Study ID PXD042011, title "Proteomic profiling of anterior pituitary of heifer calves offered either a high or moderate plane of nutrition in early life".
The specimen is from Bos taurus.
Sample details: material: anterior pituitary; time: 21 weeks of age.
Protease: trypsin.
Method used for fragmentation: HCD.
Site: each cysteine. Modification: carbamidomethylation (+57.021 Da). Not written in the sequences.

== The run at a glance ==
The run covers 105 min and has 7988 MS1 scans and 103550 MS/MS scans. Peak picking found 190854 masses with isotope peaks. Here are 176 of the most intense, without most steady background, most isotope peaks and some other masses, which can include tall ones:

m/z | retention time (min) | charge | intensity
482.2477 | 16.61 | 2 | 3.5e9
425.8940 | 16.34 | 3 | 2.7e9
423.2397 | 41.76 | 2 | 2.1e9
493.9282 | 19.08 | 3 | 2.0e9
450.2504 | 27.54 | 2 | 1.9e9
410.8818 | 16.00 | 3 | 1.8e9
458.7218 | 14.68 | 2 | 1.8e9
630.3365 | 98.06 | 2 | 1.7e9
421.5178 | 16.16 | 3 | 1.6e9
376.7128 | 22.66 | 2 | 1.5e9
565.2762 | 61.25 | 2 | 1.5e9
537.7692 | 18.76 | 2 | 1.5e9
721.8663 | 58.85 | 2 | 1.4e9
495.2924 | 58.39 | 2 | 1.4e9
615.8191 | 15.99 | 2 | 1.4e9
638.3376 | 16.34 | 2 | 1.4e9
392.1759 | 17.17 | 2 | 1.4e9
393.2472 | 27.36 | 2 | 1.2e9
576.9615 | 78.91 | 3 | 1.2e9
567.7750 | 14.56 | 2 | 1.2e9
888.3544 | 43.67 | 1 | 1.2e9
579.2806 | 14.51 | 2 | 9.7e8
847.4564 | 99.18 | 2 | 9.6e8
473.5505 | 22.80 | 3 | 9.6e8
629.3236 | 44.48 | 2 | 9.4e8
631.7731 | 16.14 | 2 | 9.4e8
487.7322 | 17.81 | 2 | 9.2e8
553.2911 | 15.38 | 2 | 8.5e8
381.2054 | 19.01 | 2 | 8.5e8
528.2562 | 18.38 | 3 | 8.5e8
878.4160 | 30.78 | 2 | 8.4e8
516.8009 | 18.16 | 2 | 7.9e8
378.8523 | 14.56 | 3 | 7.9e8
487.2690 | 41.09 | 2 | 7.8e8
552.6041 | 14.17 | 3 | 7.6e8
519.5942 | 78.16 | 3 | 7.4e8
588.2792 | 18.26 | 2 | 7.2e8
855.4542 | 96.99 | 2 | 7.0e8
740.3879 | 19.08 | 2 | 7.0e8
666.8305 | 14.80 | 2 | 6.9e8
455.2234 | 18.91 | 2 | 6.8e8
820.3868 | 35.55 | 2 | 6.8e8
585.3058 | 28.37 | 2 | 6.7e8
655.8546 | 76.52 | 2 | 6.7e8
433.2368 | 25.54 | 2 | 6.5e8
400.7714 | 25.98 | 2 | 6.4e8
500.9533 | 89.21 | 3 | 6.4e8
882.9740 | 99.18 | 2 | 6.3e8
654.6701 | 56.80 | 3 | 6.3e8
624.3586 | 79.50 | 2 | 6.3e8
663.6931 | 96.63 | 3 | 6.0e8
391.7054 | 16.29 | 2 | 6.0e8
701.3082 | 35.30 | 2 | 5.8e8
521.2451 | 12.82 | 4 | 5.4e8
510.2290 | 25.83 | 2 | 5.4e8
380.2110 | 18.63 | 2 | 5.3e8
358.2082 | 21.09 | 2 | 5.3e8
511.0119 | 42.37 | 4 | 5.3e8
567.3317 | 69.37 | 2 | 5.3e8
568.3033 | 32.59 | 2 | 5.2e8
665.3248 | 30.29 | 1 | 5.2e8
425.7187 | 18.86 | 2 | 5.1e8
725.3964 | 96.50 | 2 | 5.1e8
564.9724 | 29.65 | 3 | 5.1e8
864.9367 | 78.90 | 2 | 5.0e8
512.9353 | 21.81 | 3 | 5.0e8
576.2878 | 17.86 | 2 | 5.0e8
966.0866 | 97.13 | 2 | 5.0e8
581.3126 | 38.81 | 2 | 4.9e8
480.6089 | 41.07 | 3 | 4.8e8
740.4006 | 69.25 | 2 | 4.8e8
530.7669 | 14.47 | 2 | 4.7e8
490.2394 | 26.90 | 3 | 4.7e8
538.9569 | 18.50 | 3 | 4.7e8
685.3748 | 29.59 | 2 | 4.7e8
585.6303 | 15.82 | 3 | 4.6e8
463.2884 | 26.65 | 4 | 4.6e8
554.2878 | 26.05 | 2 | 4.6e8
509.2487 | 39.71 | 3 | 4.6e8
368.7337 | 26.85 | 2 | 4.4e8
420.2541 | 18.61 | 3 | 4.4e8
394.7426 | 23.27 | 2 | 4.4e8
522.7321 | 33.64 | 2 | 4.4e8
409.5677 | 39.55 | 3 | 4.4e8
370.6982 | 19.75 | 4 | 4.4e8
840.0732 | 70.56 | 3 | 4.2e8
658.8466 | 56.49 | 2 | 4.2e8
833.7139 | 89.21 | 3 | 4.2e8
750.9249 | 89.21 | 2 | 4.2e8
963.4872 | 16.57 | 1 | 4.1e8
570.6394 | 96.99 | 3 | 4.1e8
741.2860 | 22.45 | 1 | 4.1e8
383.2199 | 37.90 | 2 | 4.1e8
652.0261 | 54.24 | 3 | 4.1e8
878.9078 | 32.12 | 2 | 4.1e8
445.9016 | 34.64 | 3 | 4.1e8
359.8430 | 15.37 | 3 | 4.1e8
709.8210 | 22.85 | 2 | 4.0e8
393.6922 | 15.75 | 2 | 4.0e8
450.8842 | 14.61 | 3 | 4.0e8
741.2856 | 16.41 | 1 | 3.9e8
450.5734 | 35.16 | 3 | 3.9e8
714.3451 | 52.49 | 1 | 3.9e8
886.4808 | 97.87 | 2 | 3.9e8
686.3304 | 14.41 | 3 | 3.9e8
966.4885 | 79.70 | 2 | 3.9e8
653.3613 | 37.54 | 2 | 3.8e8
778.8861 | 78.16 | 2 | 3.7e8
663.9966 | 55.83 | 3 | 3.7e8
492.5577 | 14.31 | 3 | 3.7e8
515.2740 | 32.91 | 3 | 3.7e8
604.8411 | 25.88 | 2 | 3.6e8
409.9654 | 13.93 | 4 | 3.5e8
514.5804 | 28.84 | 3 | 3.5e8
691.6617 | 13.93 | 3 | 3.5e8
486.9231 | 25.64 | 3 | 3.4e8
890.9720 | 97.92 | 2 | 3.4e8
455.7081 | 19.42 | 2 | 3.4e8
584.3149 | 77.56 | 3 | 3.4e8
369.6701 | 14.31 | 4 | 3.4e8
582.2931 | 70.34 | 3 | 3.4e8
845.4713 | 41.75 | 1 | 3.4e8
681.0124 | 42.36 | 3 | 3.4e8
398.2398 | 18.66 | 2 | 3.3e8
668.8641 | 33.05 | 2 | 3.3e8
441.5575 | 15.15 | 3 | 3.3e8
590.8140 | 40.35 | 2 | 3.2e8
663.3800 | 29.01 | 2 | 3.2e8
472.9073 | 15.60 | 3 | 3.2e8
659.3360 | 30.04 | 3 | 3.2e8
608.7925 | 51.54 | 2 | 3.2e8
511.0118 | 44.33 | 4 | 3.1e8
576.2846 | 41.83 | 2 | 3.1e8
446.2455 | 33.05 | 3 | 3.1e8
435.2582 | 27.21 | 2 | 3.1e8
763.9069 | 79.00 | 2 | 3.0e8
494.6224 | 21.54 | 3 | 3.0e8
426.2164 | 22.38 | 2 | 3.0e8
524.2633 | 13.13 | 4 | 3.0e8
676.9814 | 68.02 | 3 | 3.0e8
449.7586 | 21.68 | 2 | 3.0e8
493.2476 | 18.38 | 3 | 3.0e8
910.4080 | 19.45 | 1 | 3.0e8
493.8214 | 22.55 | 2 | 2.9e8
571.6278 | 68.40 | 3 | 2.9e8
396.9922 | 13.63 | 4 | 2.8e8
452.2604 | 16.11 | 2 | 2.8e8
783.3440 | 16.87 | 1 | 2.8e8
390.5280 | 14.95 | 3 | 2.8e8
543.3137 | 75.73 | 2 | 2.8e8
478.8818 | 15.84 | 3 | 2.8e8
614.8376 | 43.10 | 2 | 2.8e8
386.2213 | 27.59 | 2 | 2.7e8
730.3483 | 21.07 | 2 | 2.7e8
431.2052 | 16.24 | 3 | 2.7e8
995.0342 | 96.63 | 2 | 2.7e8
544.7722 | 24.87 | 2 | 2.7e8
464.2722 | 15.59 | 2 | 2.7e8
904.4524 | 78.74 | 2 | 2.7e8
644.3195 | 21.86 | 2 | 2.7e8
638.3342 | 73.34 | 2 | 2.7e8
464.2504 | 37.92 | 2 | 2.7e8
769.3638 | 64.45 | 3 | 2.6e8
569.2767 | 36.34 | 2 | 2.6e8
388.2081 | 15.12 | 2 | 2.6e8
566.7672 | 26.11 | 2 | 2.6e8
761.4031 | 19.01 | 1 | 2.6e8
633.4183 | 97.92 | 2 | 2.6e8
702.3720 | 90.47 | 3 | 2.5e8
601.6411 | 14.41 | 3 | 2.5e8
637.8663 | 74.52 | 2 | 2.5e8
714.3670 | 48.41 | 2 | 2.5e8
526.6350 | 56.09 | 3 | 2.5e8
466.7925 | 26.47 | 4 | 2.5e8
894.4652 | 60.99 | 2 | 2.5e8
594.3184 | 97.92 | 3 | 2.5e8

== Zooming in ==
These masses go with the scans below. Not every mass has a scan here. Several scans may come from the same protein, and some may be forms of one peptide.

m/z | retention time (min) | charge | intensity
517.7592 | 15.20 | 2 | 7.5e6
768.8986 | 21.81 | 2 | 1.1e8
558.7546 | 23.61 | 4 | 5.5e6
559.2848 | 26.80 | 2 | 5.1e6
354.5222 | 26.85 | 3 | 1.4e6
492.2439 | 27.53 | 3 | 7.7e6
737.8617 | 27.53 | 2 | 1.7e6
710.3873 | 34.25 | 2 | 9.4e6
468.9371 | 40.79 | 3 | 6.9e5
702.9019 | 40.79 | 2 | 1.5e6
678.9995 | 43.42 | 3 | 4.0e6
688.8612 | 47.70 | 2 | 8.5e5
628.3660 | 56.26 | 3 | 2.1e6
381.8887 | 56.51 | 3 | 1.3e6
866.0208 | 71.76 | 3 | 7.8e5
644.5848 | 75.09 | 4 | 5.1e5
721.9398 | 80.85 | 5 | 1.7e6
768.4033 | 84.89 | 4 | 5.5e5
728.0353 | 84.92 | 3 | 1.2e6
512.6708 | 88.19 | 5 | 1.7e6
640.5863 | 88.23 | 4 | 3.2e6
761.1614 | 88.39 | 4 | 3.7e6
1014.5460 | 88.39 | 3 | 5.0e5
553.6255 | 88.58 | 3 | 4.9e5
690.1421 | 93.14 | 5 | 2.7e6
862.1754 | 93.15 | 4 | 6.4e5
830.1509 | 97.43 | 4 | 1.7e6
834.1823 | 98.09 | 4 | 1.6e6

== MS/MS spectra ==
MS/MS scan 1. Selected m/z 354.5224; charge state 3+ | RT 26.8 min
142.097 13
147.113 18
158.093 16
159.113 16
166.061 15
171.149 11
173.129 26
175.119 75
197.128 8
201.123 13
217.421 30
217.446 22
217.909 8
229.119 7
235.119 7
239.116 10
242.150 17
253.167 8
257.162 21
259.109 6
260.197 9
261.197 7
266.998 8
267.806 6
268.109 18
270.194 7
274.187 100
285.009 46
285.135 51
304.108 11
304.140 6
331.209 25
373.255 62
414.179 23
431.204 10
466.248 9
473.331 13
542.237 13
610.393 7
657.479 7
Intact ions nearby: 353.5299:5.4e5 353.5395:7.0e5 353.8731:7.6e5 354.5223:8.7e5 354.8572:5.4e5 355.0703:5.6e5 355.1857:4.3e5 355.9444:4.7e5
Fragment annotation: 158.09 (y1-NH3); 175.12 (y1); 257.16 (y2-NH3); 274.19 (y2); 285.14 (b2); 373.26 (y3); 414.18 (b3); 542.24 (b4)
Candidates, best first:
  FHEQFVVR: 0.99
Source protein: Fragile X messenger ribonucleoprotein 1 (FMR1, A0A3Q1LTC7)

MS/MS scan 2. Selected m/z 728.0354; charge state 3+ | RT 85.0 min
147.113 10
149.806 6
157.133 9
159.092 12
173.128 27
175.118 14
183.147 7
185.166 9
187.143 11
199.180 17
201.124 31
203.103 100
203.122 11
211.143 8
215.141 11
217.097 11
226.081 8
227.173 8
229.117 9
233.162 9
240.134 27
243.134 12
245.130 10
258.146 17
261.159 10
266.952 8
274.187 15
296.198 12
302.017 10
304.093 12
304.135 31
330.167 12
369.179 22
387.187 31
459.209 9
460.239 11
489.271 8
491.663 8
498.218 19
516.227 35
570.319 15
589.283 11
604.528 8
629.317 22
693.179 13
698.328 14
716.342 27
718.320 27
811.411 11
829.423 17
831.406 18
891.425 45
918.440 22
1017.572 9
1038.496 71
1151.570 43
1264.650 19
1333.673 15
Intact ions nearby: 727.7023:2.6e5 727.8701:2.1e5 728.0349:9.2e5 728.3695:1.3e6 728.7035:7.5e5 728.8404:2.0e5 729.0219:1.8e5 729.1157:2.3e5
Fragment annotation: 173.13 (internal LS-CO); 187.14 (a2); 199.18 (internal IL-CO); 201.12 (internal LS); 203.10 (y2); 215.14 (b2); 227.17 (internal IL); 233.16 (internal FI-CO); 240.13 (internal EK-H2O); 243.13 (internal LE); 258.15 (internal EK); 261.16 (internal FI); 330.17 (internal SLE); 369.18 (internal EEK-H2O); 387.19 (internal EEK); 459.21 (internal SLEE); 460.24 (y4); 489.27 (internal DFIL); 516.23 (internal EEKE); 589.28 (y5); 629.32 (b5); 718.32 (y6); 831.41 (y7); 891.43 (b7); 918.44 (y8); 1038.50 (b8); 1151.57 (b9); 1264.65 (b10); 1333.67 (b11-H2O)
Candidates, best first:
  LTREEFDFILSLEEKEPS: 0.99
Source protein: Thymocyte nuclear protein 1 (THYN1, A0AAA9TG00)

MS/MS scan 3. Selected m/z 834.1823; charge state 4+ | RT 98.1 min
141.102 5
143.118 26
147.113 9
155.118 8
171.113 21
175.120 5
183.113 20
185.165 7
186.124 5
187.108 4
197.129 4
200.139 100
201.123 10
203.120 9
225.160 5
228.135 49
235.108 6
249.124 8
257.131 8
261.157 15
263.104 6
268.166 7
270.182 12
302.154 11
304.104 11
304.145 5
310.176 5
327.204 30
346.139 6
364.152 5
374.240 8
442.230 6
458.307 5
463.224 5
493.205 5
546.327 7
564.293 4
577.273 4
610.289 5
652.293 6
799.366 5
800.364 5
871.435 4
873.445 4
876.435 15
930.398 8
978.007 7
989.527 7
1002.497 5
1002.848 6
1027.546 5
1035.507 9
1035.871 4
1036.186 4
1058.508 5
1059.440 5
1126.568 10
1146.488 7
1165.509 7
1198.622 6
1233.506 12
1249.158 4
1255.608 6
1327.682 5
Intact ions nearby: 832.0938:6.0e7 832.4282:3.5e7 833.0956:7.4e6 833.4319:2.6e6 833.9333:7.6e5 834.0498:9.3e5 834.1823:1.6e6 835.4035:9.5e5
Fragment annotation: 143.12 (internal LG-CO); 147.11 (y1); 171.11 (internal LG); 183.11 (internal LS-H2O); 186.12 (y2-H2O); 187.11 (y2-NH3); 200.14 (a2); 201.12 (internal LS); 228.14 (b2); 235.11 (internal DF-CO); 249.12 (internal FT); 261.16 (y3); 263.10 (internal DF); 310.18 (b3-NH3); 327.20 (b3); 346.14 (internal DFT-H2O); 364.15 (internal DFT); 374.24 (y4); 442.23 (b4); 546.33 (y6); 876.44 (y9); 978.01 (y19++); 989.53 (y10); 1002.50 (y28+++); 1027.55 (y20++); 1198.62 (y23++); 1327.68 (b24-NH3++)
Candidates, best first:
  NLVDFTFVENVVHGHILAAEHLSQDTALGGK via the M+2 peak: 0.90
Source protein: Sterol-4-alpha-carboxylate 3-dehydrogenase, decarboxylating (NSDHL, A0AAF6YTE2)

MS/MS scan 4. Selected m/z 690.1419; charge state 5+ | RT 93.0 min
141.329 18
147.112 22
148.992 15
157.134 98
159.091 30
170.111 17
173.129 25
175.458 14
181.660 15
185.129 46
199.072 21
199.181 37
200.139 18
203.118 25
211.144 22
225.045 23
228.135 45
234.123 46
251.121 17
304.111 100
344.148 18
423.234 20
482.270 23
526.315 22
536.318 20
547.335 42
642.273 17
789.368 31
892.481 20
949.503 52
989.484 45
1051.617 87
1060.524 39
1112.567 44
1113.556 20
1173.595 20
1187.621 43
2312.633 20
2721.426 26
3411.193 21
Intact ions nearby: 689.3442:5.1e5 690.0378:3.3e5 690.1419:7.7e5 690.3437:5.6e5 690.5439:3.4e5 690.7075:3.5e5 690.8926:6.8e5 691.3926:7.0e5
Fragment annotation: 147.11 (y1); 159.09 (immonium W); 199.18 (a2); 228.14 (internal LGG); 423.23 (internal ITHA); 536.32 (b5); 547.34 (y4); 892.48 (b9); 949.50 (b10); 1112.57 (b11); 1187.62 (y9)
Candidates, best first:
  LITHALGGEGYLNFMGNEFGHPEWLDFPRK via the M+1 peak: 0.60
  something else: 0.40
Source protein: 1,4-alpha-glucan-branching enzyme (GBE1, A0A3Q1MPG8), if the peptide is right

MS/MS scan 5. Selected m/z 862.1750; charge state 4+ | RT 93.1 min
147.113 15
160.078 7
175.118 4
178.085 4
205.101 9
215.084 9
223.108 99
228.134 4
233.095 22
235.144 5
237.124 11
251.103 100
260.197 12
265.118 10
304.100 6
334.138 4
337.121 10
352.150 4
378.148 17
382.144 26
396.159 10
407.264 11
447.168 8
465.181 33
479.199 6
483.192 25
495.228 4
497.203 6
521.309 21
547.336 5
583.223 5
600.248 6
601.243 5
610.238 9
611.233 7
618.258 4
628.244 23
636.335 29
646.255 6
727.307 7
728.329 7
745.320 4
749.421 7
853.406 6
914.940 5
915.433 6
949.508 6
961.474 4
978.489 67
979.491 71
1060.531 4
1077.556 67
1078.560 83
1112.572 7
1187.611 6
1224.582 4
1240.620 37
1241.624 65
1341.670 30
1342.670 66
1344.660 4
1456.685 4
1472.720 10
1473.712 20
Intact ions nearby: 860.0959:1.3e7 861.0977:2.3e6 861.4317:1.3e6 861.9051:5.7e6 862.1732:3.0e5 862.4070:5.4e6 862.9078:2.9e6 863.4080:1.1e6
Fragment annotation: 147.11 (y1); 547.34 (y4); 914.94 (y15++); 915.43 (y15++ M+1); 949.51 (b10); 1112.57 (b11); 1187.61 (y9)
Candidates, best first:
  LITHALGGEGYLNFMGNEFGHPEWLDFPRK: 0.60
  something else: 0.40
Source protein: 1,4-alpha-glucan-branching enzyme (GBE1, A0A3Q1MPG8), if the peptide is right
Apparently also in the isolation window: SYMTYVDNIDNFLK (2+), giving 251.10 (b2); 260.20 (y2); 382.14 (b3); 407.26 (y3); 483.19 (b4); 521.31 (y4); 636.34 (y5); 646.26 (b5); 745.32 (b6); 749.42 (y6); 978.49 (y8); 1077.56 (y9); 1240.62 (y10); 1341.67 (y11)

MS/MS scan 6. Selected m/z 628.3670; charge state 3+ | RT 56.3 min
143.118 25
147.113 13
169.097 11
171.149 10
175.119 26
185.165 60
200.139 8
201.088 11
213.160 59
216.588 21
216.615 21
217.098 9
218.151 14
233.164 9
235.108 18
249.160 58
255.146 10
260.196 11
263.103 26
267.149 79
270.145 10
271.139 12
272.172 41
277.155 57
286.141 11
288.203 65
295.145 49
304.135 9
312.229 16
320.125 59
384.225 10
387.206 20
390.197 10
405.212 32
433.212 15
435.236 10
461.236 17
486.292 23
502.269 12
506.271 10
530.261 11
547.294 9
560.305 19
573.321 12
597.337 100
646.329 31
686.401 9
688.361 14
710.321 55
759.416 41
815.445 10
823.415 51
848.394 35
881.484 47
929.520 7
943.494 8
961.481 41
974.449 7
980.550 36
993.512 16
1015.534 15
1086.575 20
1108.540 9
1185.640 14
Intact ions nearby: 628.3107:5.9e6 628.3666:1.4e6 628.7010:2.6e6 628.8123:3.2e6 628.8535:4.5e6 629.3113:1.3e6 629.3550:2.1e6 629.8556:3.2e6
Fragment annotation: 147.11 (y1); 185.17 (a2); 213.16 (b2); 260.20 (y2); 312.23 (b3); 486.29 (y4); 1015.53 (y9); 1086.58 (y10); 1185.64 (y11)
Candidates, best first:
  VLVVSSIVAGESQKPELK: 0.90
Source protein: Fragile X messenger ribonucleoprotein 1 (FMR1, A0A3Q1LTC7)
Apparently also in the isolation window: FDGILGM(ox)AYPR (2+), giving 175.12 (y1); 263.10 (b2); 272.17 (y2); 320.13 (b3); 435.24 (y3); 506.27 (y4); 823.42 (y7); 993.51 (y9); 1108.54 (y10)

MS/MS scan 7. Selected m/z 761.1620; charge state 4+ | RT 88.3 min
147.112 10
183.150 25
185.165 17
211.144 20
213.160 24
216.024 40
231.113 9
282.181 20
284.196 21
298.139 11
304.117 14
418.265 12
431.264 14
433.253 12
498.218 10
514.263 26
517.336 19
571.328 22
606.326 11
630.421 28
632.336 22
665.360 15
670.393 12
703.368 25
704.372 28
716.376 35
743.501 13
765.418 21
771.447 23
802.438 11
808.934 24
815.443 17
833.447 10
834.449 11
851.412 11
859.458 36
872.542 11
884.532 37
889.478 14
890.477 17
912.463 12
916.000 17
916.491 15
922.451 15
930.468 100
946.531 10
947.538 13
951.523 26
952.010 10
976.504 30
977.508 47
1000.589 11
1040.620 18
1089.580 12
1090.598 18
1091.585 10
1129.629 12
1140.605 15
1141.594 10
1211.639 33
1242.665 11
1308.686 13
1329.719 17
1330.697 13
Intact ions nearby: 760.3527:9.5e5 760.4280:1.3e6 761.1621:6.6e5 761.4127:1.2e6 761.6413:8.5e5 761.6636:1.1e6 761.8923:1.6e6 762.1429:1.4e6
Fragment annotation: 147.11 (y1); 183.15 (internal IP-CO); 211.14 (internal IP); 282.18 (internal IPA); 433.25 (b3); 498.22 (internal PADVD); 514.26 (b9++); 571.33 (y5); 606.33 (b11++); 665.36 (y13++); 670.39 (y6); 716.38 (b6); 765.42 (y15++); 771.45 (y7); 808.93 (y16++); 815.44 (b7); 859.46 (y17++); 884.53 (y8); 912.46 (b8-H2O); 916.00 (y18++); 930.47 (b8); 951.52 (y19++); 1040.62 (y10); 1140.61 (b10); 1211.64 (b11); 1329.72 (y13)
Candidates, best first:
  YRIPADVDPLAITSSLSSDGVLTVNGPRK: 0.99
Source protein: Alpha-crystallin B chain (CRYAB, P02510)
Apparently also in the isolation window: VLAFLSSVAGDALTR (2+), giving 213.16 (b2); 284.20 (b3); 431.26 (b4); 632.34 (y6); 802.44 (y8); 889.48 (y9); 976.50 (y10)

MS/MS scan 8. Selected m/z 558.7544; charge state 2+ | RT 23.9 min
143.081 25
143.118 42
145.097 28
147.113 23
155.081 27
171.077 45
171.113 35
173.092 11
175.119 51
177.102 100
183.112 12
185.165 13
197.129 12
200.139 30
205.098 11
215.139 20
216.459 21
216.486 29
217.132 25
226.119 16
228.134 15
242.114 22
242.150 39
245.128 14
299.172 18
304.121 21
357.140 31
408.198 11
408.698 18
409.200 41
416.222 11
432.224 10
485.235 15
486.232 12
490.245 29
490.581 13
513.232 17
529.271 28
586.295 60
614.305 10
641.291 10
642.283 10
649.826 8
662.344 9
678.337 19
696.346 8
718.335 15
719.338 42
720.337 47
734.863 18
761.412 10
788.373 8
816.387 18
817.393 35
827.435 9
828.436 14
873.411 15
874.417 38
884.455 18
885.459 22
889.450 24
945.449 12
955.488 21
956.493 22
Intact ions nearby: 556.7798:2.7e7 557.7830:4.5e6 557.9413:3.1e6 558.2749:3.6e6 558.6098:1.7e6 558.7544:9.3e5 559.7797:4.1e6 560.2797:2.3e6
Fragment annotation: none made
Candidates, best first: unassigned

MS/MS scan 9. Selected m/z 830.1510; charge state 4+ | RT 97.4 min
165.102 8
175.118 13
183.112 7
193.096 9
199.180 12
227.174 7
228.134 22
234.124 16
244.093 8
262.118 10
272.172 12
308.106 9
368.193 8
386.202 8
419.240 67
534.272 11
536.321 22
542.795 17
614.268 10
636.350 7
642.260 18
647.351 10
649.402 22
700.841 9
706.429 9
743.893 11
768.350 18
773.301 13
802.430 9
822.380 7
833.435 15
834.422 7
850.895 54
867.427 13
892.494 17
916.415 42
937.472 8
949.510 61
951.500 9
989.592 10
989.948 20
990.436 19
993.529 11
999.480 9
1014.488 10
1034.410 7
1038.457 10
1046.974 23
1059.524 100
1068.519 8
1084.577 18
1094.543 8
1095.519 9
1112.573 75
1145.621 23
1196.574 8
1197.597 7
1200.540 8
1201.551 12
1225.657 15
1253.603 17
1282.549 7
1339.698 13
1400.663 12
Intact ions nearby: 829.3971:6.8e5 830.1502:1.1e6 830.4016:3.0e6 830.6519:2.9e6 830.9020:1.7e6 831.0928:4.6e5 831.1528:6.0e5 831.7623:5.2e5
Fragment annotation: 175.12 (y1); 199.18 (a2); 227.17 (b2); 228.13 (internal LN); 234.12 (internal NF-CO); 244.09 (internal NE); 262.12 (internal NF); 272.17 (y2); 419.24 (y3); 534.27 (y4); 536.32 (b5); 647.35 (y5); 649.40 (b6); 700.84 (y11++); 706.43 (b7); 743.89 (b14++); 822.38 (y13++); 833.44 (y6); 850.90 (y14++); 892.49 (b9); 916.42 (y15++); 949.51 (b10); 989.95 (y16++); 1038.46 (y17-NH3++); 1046.97 (y17++); 1059.52 (y8); 1084.58 (a11); 1112.57 (b11); 1196.57 (y9); 1225.66 (b12); 1253.60 (y10); 1339.70 (b13); 1400.66 (y11)
Candidates, best first:
  LITHALGGEGYLNFMGNEFGHPEWLDFPR: 0.99
Source protein: 1,4-alpha-glucan-branching enzyme (GBE1, A0A3Q1MPG8)

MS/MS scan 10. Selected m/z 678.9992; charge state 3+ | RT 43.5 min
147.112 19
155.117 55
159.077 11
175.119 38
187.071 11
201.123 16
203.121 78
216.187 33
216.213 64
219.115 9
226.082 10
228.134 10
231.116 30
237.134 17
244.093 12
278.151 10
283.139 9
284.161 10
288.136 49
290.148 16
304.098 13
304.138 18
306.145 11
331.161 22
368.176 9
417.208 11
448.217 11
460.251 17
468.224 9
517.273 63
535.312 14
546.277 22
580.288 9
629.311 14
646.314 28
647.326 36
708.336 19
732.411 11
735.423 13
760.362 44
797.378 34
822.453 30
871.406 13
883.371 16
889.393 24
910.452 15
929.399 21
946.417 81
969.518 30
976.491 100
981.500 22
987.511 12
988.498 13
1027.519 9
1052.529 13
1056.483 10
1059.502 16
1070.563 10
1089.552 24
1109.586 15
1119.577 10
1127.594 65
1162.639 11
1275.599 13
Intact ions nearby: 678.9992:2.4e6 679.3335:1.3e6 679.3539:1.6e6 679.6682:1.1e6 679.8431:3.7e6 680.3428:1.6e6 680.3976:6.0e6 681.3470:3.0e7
Fragment annotation: 175.12 (y1); 226.08 (internal EGG-H2O); 228.13 (internal GGI); 244.09 (internal EGG); 290.15 (y2); 460.25 (y4); 517.27 (y5); 546.28 (b4); 629.31 (b5-H2O); 646.31 (y6); 647.33 (b5); 760.36 (y7); 871.41 (y8-H2O); 889.39 (y8); 929.40 (y9-NH3); 946.42 (y9); 976.49 (b8); 1059.50 (y10); 1089.55 (b9); 1275.60 (y12)
Candidates, best first:
  RFNQTLTDIGENEGGIDR: 0.99
Source protein: 1,4-alpha-glucan-branching enzyme (GBE1, A0A3Q1MPG8)
Apparently also in the isolation window: VMGTFSTVTSTVK (2+), giving 147.11 (y1); 231.12 (b2); 288.14 (b3); 535.31 (y5); 735.42 (y7); 822.45 (y8); 1127.59 (y11)

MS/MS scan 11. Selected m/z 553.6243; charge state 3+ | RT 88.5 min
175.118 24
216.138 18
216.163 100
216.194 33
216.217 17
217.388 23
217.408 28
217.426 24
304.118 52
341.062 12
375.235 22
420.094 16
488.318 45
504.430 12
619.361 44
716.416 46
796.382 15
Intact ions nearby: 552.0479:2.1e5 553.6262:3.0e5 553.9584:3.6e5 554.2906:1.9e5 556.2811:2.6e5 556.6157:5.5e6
Fragment annotation: 175.12 (y1); 375.24 (y3); 488.32 (y4); 619.36 (y5); 716.42 (y6); 796.38 (b6)
Candidates, best first:
  KYFEIDFPMIVTR: 0.99
Source protein: Leucine carboxyl methyltransferase 1 (LCMT1, Q3T0H0)

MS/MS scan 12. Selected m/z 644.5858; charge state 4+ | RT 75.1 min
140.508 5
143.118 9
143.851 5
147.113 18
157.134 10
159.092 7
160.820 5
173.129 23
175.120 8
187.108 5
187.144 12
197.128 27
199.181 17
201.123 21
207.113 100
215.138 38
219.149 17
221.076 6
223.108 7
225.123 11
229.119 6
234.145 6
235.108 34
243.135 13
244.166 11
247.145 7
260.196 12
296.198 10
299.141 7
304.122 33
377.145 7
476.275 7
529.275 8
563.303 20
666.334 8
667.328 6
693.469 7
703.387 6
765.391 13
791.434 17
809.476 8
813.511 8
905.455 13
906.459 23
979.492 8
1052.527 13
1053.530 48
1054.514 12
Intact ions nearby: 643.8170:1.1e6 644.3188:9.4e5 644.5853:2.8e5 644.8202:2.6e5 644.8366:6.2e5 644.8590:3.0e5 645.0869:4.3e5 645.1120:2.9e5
Fragment annotation: 147.11 (y1); 215.14 (a2); 225.12 (b2-H2O); 234.15 (y2); 243.14 (b2); 529.28 (y5); 666.33 (y6); 703.39 (y13++); 765.39 (y7); 979.49 (y9)
Candidates, best first:
  ELVDTAHSM(ox)GITVLLDVVHSHASK: 0.90
Source protein: 1,4-alpha-glucan-branching enzyme (GBE1, A0A3Q1MPG8)

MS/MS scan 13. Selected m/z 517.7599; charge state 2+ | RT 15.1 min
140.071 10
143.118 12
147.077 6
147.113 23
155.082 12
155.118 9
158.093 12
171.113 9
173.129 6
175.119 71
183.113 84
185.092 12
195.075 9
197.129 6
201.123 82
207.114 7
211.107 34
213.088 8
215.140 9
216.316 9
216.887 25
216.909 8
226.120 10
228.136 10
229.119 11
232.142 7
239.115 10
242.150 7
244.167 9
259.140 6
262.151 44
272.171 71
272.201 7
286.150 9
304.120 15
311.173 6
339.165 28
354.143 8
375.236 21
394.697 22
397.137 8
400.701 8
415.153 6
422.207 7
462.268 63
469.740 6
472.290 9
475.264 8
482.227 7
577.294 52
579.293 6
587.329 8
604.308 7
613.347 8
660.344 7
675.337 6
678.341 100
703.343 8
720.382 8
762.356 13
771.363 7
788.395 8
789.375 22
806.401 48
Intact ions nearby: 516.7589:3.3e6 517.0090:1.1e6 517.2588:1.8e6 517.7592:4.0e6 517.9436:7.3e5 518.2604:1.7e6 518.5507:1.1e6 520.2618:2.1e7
Fragment annotation: 158.09 (y1-NH3); 175.12 (y1); 201.12 (a2); 211.11 (b2-H2O); 228.14 (internal VQ); 229.12 (b2); 262.15 (y2); 339.17 (b3-H2O); 375.24 (y3); 394.70 (y7-H2O++); 462.27 (y4); 577.29 (y5); 678.34 (y6); 788.40 (y7-H2O); 789.38 (y7-NH3); 806.40 (y7)
Candidates, best first:
  EVQTDSISR: 0.99
Source protein: Protein phosphatase 1 regulatory subunit (PPP1R12A, A0A3Q1MLL6)

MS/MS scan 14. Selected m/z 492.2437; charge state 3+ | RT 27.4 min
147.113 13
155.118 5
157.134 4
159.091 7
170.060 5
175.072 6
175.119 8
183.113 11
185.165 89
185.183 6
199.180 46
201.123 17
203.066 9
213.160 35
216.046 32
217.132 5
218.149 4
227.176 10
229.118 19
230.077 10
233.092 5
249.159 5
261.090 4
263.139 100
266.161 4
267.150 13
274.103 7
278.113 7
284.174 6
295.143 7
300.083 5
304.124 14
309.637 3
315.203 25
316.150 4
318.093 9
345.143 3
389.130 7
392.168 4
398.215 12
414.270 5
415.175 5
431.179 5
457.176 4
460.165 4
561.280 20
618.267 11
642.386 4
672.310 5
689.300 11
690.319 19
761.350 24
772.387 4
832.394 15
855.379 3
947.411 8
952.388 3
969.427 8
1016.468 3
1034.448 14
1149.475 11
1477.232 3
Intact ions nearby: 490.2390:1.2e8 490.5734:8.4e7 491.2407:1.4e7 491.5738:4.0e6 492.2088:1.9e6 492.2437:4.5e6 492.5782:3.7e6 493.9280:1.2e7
Fragment annotation: 147.11 (y1); 185.17 (a2); 213.16 (b2); 266.16 (y2-H2O); 267.15 (y2-NH3); 274.10 (internal SDA); 278.11 (internal YGG); 284.17 (y2); 300.08 (internal DSD-H2O); 316.15 (internal LDS); 318.09 (internal DSD); 345.14 (internal SDAA); 389.13 (internal DSDA); 398.22 (y4); 415.18 (internal YGGH); 431.18 (internal LDSD); 561.28 (y5); 672.31 (y6-H2O); 690.32 (y6); 761.35 (y7); 832.39 (y8); 947.41 (y9); 1034.45 (y10); 1149.48 (y11)
Candidates, best first:
  IVLDSDAAEYGGHK: 0.99
Source protein: 1,4-alpha-glucan-branching enzyme (GBE1, A0A3Q1MPG8)

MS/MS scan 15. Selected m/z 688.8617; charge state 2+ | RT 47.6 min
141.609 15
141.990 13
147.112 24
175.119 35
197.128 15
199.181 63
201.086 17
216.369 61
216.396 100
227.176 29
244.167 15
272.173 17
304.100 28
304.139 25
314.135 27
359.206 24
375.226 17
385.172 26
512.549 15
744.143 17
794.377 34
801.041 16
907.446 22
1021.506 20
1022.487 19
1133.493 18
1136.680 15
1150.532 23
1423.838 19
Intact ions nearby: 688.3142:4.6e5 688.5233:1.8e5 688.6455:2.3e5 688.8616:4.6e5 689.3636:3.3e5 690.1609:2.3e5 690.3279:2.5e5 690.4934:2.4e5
Fragment annotation: 175.12 (y1); 199.18 (a2); 227.18 (b2); 272.17 (y2); 359.21 (y3); 794.38 (y7); 907.45 (y8); 1021.51 (y9); 1150.53 (y10)
Candidates, best first:
  LLENLSNAYSPR: 0.99
Source protein: UDP-N-acetylglucosamine transferase subunit ALG14 (ALG14, A0A3Q1MW72)

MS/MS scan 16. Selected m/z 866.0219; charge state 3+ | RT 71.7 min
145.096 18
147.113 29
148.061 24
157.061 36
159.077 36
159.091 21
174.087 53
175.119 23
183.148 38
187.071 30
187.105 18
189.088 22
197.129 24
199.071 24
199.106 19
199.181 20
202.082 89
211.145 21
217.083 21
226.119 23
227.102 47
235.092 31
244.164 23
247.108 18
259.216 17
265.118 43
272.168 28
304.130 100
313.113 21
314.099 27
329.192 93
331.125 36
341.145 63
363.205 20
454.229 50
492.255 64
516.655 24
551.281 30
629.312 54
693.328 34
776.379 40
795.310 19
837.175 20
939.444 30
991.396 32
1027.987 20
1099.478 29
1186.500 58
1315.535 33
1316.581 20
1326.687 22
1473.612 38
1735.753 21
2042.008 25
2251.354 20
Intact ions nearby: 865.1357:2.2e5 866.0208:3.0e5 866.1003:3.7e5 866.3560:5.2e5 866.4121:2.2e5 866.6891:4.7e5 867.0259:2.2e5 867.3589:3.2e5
Fragment annotation: 159.08 (internal GT); 174.09 (a2); 175.12 (y1); 189.09 (internal SE-CO); 199.07 (internal SE-H2O); 202.08 (b2); 217.08 (internal SE); 272.17 (y2); 313.11 (b3-H2O); 314.10 (b3-NH3); 329.19 (y3); 331.13 (b3); 492.26 (y4); 629.31 (y5); 776.38 (y6); 939.44 (y7); 991.40 (b9-NH3); 1099.48 (y8); 1186.50 (y9); 1315.54 (y10); 1473.61 (y12)
Candidates, best first:
  NSEDGLNMFDGTESCYFHYGPR: 0.99
Source protein: 1,4-alpha-glucan-branching enzyme (GBE1, A0A3Q1MPG8)

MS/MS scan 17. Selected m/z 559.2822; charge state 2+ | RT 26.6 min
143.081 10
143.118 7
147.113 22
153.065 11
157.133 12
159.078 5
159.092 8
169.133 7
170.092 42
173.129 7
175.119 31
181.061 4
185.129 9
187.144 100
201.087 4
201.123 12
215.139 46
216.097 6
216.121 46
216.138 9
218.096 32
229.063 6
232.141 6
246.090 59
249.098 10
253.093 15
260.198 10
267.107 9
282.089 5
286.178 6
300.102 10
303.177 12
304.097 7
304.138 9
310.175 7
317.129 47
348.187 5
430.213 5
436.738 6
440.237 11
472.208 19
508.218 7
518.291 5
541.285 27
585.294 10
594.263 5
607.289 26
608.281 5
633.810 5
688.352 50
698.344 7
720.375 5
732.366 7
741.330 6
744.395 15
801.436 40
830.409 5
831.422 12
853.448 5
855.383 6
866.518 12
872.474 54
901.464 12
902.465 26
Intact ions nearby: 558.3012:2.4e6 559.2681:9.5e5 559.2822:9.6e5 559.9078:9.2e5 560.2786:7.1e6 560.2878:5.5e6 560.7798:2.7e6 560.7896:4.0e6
Fragment annotation: 175.12 (y1); 218.10 (a2); 229.06 (b2-NH3); 246.09 (b2); 300.10 (b3-NH3); 303.18 (y2); 317.13 (b3); 430.21 (b4); 436.74 (y7++); 440.24 (y3); 541.29 (y4); 688.35 (y5); 801.44 (y6); 872.47 (y7)
Candidates, best first:
  NMALFTHQR: 0.99
Source protein: Thymocyte nuclear protein 1 (THYN1, A0AAA9TG00)
Apparently also in the isolation window: FNAHGDVNTIVCNSK (3+), giving 147.11 (y1); 348.19 (y3); 508.22 (y4); 607.29 (y5); 720.38 (y6); 741.33 (b7)

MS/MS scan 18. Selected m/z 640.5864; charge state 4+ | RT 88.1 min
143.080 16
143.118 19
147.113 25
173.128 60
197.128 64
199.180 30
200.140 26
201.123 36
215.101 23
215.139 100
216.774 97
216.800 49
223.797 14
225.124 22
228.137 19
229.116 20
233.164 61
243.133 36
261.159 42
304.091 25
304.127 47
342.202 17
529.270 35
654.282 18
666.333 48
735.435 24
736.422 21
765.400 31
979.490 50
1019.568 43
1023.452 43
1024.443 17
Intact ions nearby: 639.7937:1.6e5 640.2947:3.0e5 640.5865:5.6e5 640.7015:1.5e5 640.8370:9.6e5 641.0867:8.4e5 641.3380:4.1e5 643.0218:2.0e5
Compared with scan 12, the neutral mass is about 16.00 Da lighter. Shared peaks include scan 12's b2, y1, y5, y6, y7 and y9.
Fragment annotation: 147.11 (y1); 215.14 (a2); 225.12 (b2-H2O); 243.13 (b2); 342.20 (b3); 529.27 (y5); 666.33 (y6); 765.40 (y7); 979.49 (y9); 1023.45 (b10-H2O)
Candidates, best first:
  ELVDTAHSMGITVLLDVVHSHASK: 0.90
Source protein: 1,4-alpha-glucan-branching enzyme (GBE1, A0A3Q1MPG8)

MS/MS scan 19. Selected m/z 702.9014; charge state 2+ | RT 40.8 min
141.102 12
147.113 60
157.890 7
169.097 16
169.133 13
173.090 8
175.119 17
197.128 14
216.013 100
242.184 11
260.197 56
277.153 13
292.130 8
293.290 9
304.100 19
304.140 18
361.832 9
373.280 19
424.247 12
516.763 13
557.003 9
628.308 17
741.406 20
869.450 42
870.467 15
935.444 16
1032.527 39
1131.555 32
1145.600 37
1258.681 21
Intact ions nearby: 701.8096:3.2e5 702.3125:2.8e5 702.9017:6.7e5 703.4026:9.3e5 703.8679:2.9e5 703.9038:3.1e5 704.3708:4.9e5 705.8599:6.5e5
Fragment annotation: 147.11 (y1); 242.18 (y2-H2O); 260.20 (y2); 277.15 (internal YL); 292.13 (internal QY); 373.28 (y3); 516.76 (b8++); 628.31 (b5); 741.41 (b6); 869.45 (b7); 1032.53 (b8); 1145.60 (b9); 1258.68 (b10)
Candidates, best first:
  RQTNQLQYLLK: 0.99
Source protein: Bromodomain-containing protein 2 (BRD4, E1BNS3)

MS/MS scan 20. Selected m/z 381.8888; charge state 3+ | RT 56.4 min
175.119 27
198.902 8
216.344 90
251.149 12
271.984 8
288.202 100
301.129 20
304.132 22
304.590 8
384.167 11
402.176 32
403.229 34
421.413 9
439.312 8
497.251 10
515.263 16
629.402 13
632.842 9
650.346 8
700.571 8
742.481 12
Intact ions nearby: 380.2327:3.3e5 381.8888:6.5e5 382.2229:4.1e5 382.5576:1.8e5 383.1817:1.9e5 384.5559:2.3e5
Fragment annotation: 175.12 (y1); 251.15 (internal HI); 288.20 (y2); 301.13 (internal YH); 384.17 (b3-H2O); 402.18 (b3); 403.23 (y3); 497.25 (b4-H2O); 515.26 (b4); 629.40 (y5); 742.48 (y6)
Candidates, best first:
  TYHILIDLR: 0.99
Source protein: Tumor-associated calcium signal transducer 2 (TACSTD2, F1MSN2)

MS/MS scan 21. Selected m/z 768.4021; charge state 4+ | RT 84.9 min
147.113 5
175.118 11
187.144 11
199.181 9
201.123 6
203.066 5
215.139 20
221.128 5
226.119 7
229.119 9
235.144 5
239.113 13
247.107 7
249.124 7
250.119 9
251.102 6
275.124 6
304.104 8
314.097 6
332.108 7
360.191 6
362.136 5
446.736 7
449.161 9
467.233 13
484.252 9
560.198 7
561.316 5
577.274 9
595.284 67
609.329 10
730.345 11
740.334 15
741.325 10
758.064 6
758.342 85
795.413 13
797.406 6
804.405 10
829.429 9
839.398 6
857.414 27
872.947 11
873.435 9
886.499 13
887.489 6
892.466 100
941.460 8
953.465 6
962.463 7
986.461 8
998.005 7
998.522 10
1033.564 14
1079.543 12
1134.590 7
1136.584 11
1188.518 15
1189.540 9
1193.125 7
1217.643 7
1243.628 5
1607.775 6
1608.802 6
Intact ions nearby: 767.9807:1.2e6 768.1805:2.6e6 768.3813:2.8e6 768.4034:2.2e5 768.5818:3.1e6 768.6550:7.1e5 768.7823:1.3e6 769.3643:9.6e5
Fragment annotation: 147.11 (y1); 215.14 (a2); 886.50 (y8); 953.47 (b16-H2O++); 962.46 (b16++); 1033.56 (y9); 1193.13 (y20++)
Candidates, best first:
  ELEQNANHPHRLEIQNIFQEAQALVK via the M+1 peak: 0.60
  something else: 0.40
Source protein: BAG family molecular chaperone regulator 5 (BAG5, Q2TA08), if the peptide is right

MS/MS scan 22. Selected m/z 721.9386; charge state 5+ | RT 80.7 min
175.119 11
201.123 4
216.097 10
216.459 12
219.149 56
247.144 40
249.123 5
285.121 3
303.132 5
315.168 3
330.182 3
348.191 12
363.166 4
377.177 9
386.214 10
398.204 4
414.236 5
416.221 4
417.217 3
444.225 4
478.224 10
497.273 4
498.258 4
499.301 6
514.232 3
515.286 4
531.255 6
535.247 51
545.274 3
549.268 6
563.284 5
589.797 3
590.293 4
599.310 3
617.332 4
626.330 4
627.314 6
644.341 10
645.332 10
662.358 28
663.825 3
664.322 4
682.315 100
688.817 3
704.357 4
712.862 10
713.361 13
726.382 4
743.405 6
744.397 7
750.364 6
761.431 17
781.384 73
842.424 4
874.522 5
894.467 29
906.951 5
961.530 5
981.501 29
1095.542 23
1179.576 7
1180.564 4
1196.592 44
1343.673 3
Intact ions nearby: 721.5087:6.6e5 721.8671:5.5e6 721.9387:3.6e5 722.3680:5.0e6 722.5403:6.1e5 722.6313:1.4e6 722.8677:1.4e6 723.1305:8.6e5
Fragment annotation: 175.12 (y1); 386.21 (y3); 499.30 (y4); 645.33 (y5-NH3); 662.36 (y5); 688.82 (b11++); 744.40 (y6-NH3); 761.43 (y6); 874.52 (y7)
Candidates, best first:
  RLDHNTEFFSEPFEHNNCPCSLLVYIPNR: 0.90
Source protein: 1,4-alpha-glucan-branching enzyme (GBE1, A0A3Q1MPG8)
Apparently also in the isolation window: VFTNSLVFGTSDR (2+), giving 247.14 (b2); 348.19 (b3); 377.18 (y3); 478.22 (y4); 535.25 (y5); 549.27 (b5); 682.32 (y6); 781.38 (y7); 894.47 (y8); 981.50 (y9); 1095.54 (y10); 1196.59 (y11)

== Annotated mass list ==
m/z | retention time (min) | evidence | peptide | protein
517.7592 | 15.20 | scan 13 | EVQTDSISR | PPP1R12A
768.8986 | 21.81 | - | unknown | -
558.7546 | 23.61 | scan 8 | unknown | -
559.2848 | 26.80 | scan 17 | NMALFTHQR | THYN1
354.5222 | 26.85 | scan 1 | FHEQFVVR | FMR1
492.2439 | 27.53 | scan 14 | IVLDSDAAEYGGHK | GBE1
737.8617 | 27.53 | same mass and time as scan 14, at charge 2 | IVLDSDAAEYGGHK | GBE1
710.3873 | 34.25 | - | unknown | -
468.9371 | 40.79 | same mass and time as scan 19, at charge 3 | RQTNQLQYLLK | BRD4
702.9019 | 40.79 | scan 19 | RQTNQLQYLLK | BRD4
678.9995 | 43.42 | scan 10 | RFNQTLTDIGENEGGIDR | GBE1
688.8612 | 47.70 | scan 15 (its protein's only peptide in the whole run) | LLENLSNAYSPR | ALG14 (rests on one peptide)
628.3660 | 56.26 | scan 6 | VLVVSSIVAGESQKPELK | FMR1
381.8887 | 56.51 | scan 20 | TYHILIDLR | TACSTD2
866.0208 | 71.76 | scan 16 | NSEDGLNMFDGTESCYFHYGPR | GBE1
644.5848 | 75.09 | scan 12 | ELVDTAHSM(ox)GITVLLDVVHSHASK | GBE1
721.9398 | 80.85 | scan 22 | RLDHNTEFFSEPFEHNNCPCSLLVYIPNR | GBE1
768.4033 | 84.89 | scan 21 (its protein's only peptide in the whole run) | ELEQNANHPHRLEIQNIFQEAQALVK via the M+1 peak (uncertain) | BAG5, if the peptide is right (rests on one peptide)
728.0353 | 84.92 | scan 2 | LTREEFDFILSLEEKEPS | THYN1
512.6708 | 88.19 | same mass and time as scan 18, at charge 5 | ELVDTAHSMGITVLLDVVHSHASK | GBE1
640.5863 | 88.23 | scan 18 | ELVDTAHSMGITVLLDVVHSHASK | GBE1
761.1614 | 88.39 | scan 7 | YRIPADVDPLAITSSLSSDGVLTVNGPRK | CRYAB
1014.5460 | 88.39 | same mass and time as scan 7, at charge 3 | YRIPADVDPLAITSSLSSDGVLTVNGPRK | CRYAB
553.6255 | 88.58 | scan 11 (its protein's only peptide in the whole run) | KYFEIDFPMIVTR | LCMT1 (rests on one peptide)
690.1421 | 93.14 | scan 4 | LITHALGGEGYLNFMGNEFGHPEWLDFPRK via the M+1 peak (uncertain) | GBE1, if the peptide is right
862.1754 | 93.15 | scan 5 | LITHALGGEGYLNFMGNEFGHPEWLDFPRK (uncertain) | GBE1, if the peptide is right
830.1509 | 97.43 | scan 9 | LITHALGGEGYLNFMGNEFGHPEWLDFPR | GBE1
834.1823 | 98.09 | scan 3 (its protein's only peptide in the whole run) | NLVDFTFVENVVHGHILAAEHLSQDTALGGK via the M+2 peak | NSDHL (rests on one peptide)

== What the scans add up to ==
- Scans 1 and 6: 2 peptides of Fragile X messenger ribonucleoprotein 1 (FMR1, A0A3Q1LTC7). These scans cover residues 407-414 and 564-581 of its 820 residues.
- Scans 2 and 17: 2 peptides of Thymocyte nuclear protein 1 (THYN1, A0AAA9TG00). These scans cover residues 195-203 and 209-226 of its 226 residues.
- Scans 9, 10, 12, 14, 16, 18 and 22: 6 peptides of 1,4-alpha-glucan-branching enzyme (GBE1, A0A3Q1MPG8). These scans cover residues 54-71, 274-319, 528-556 and 651-693 of its 705 residues. Scans 4 and 5 may belong here too.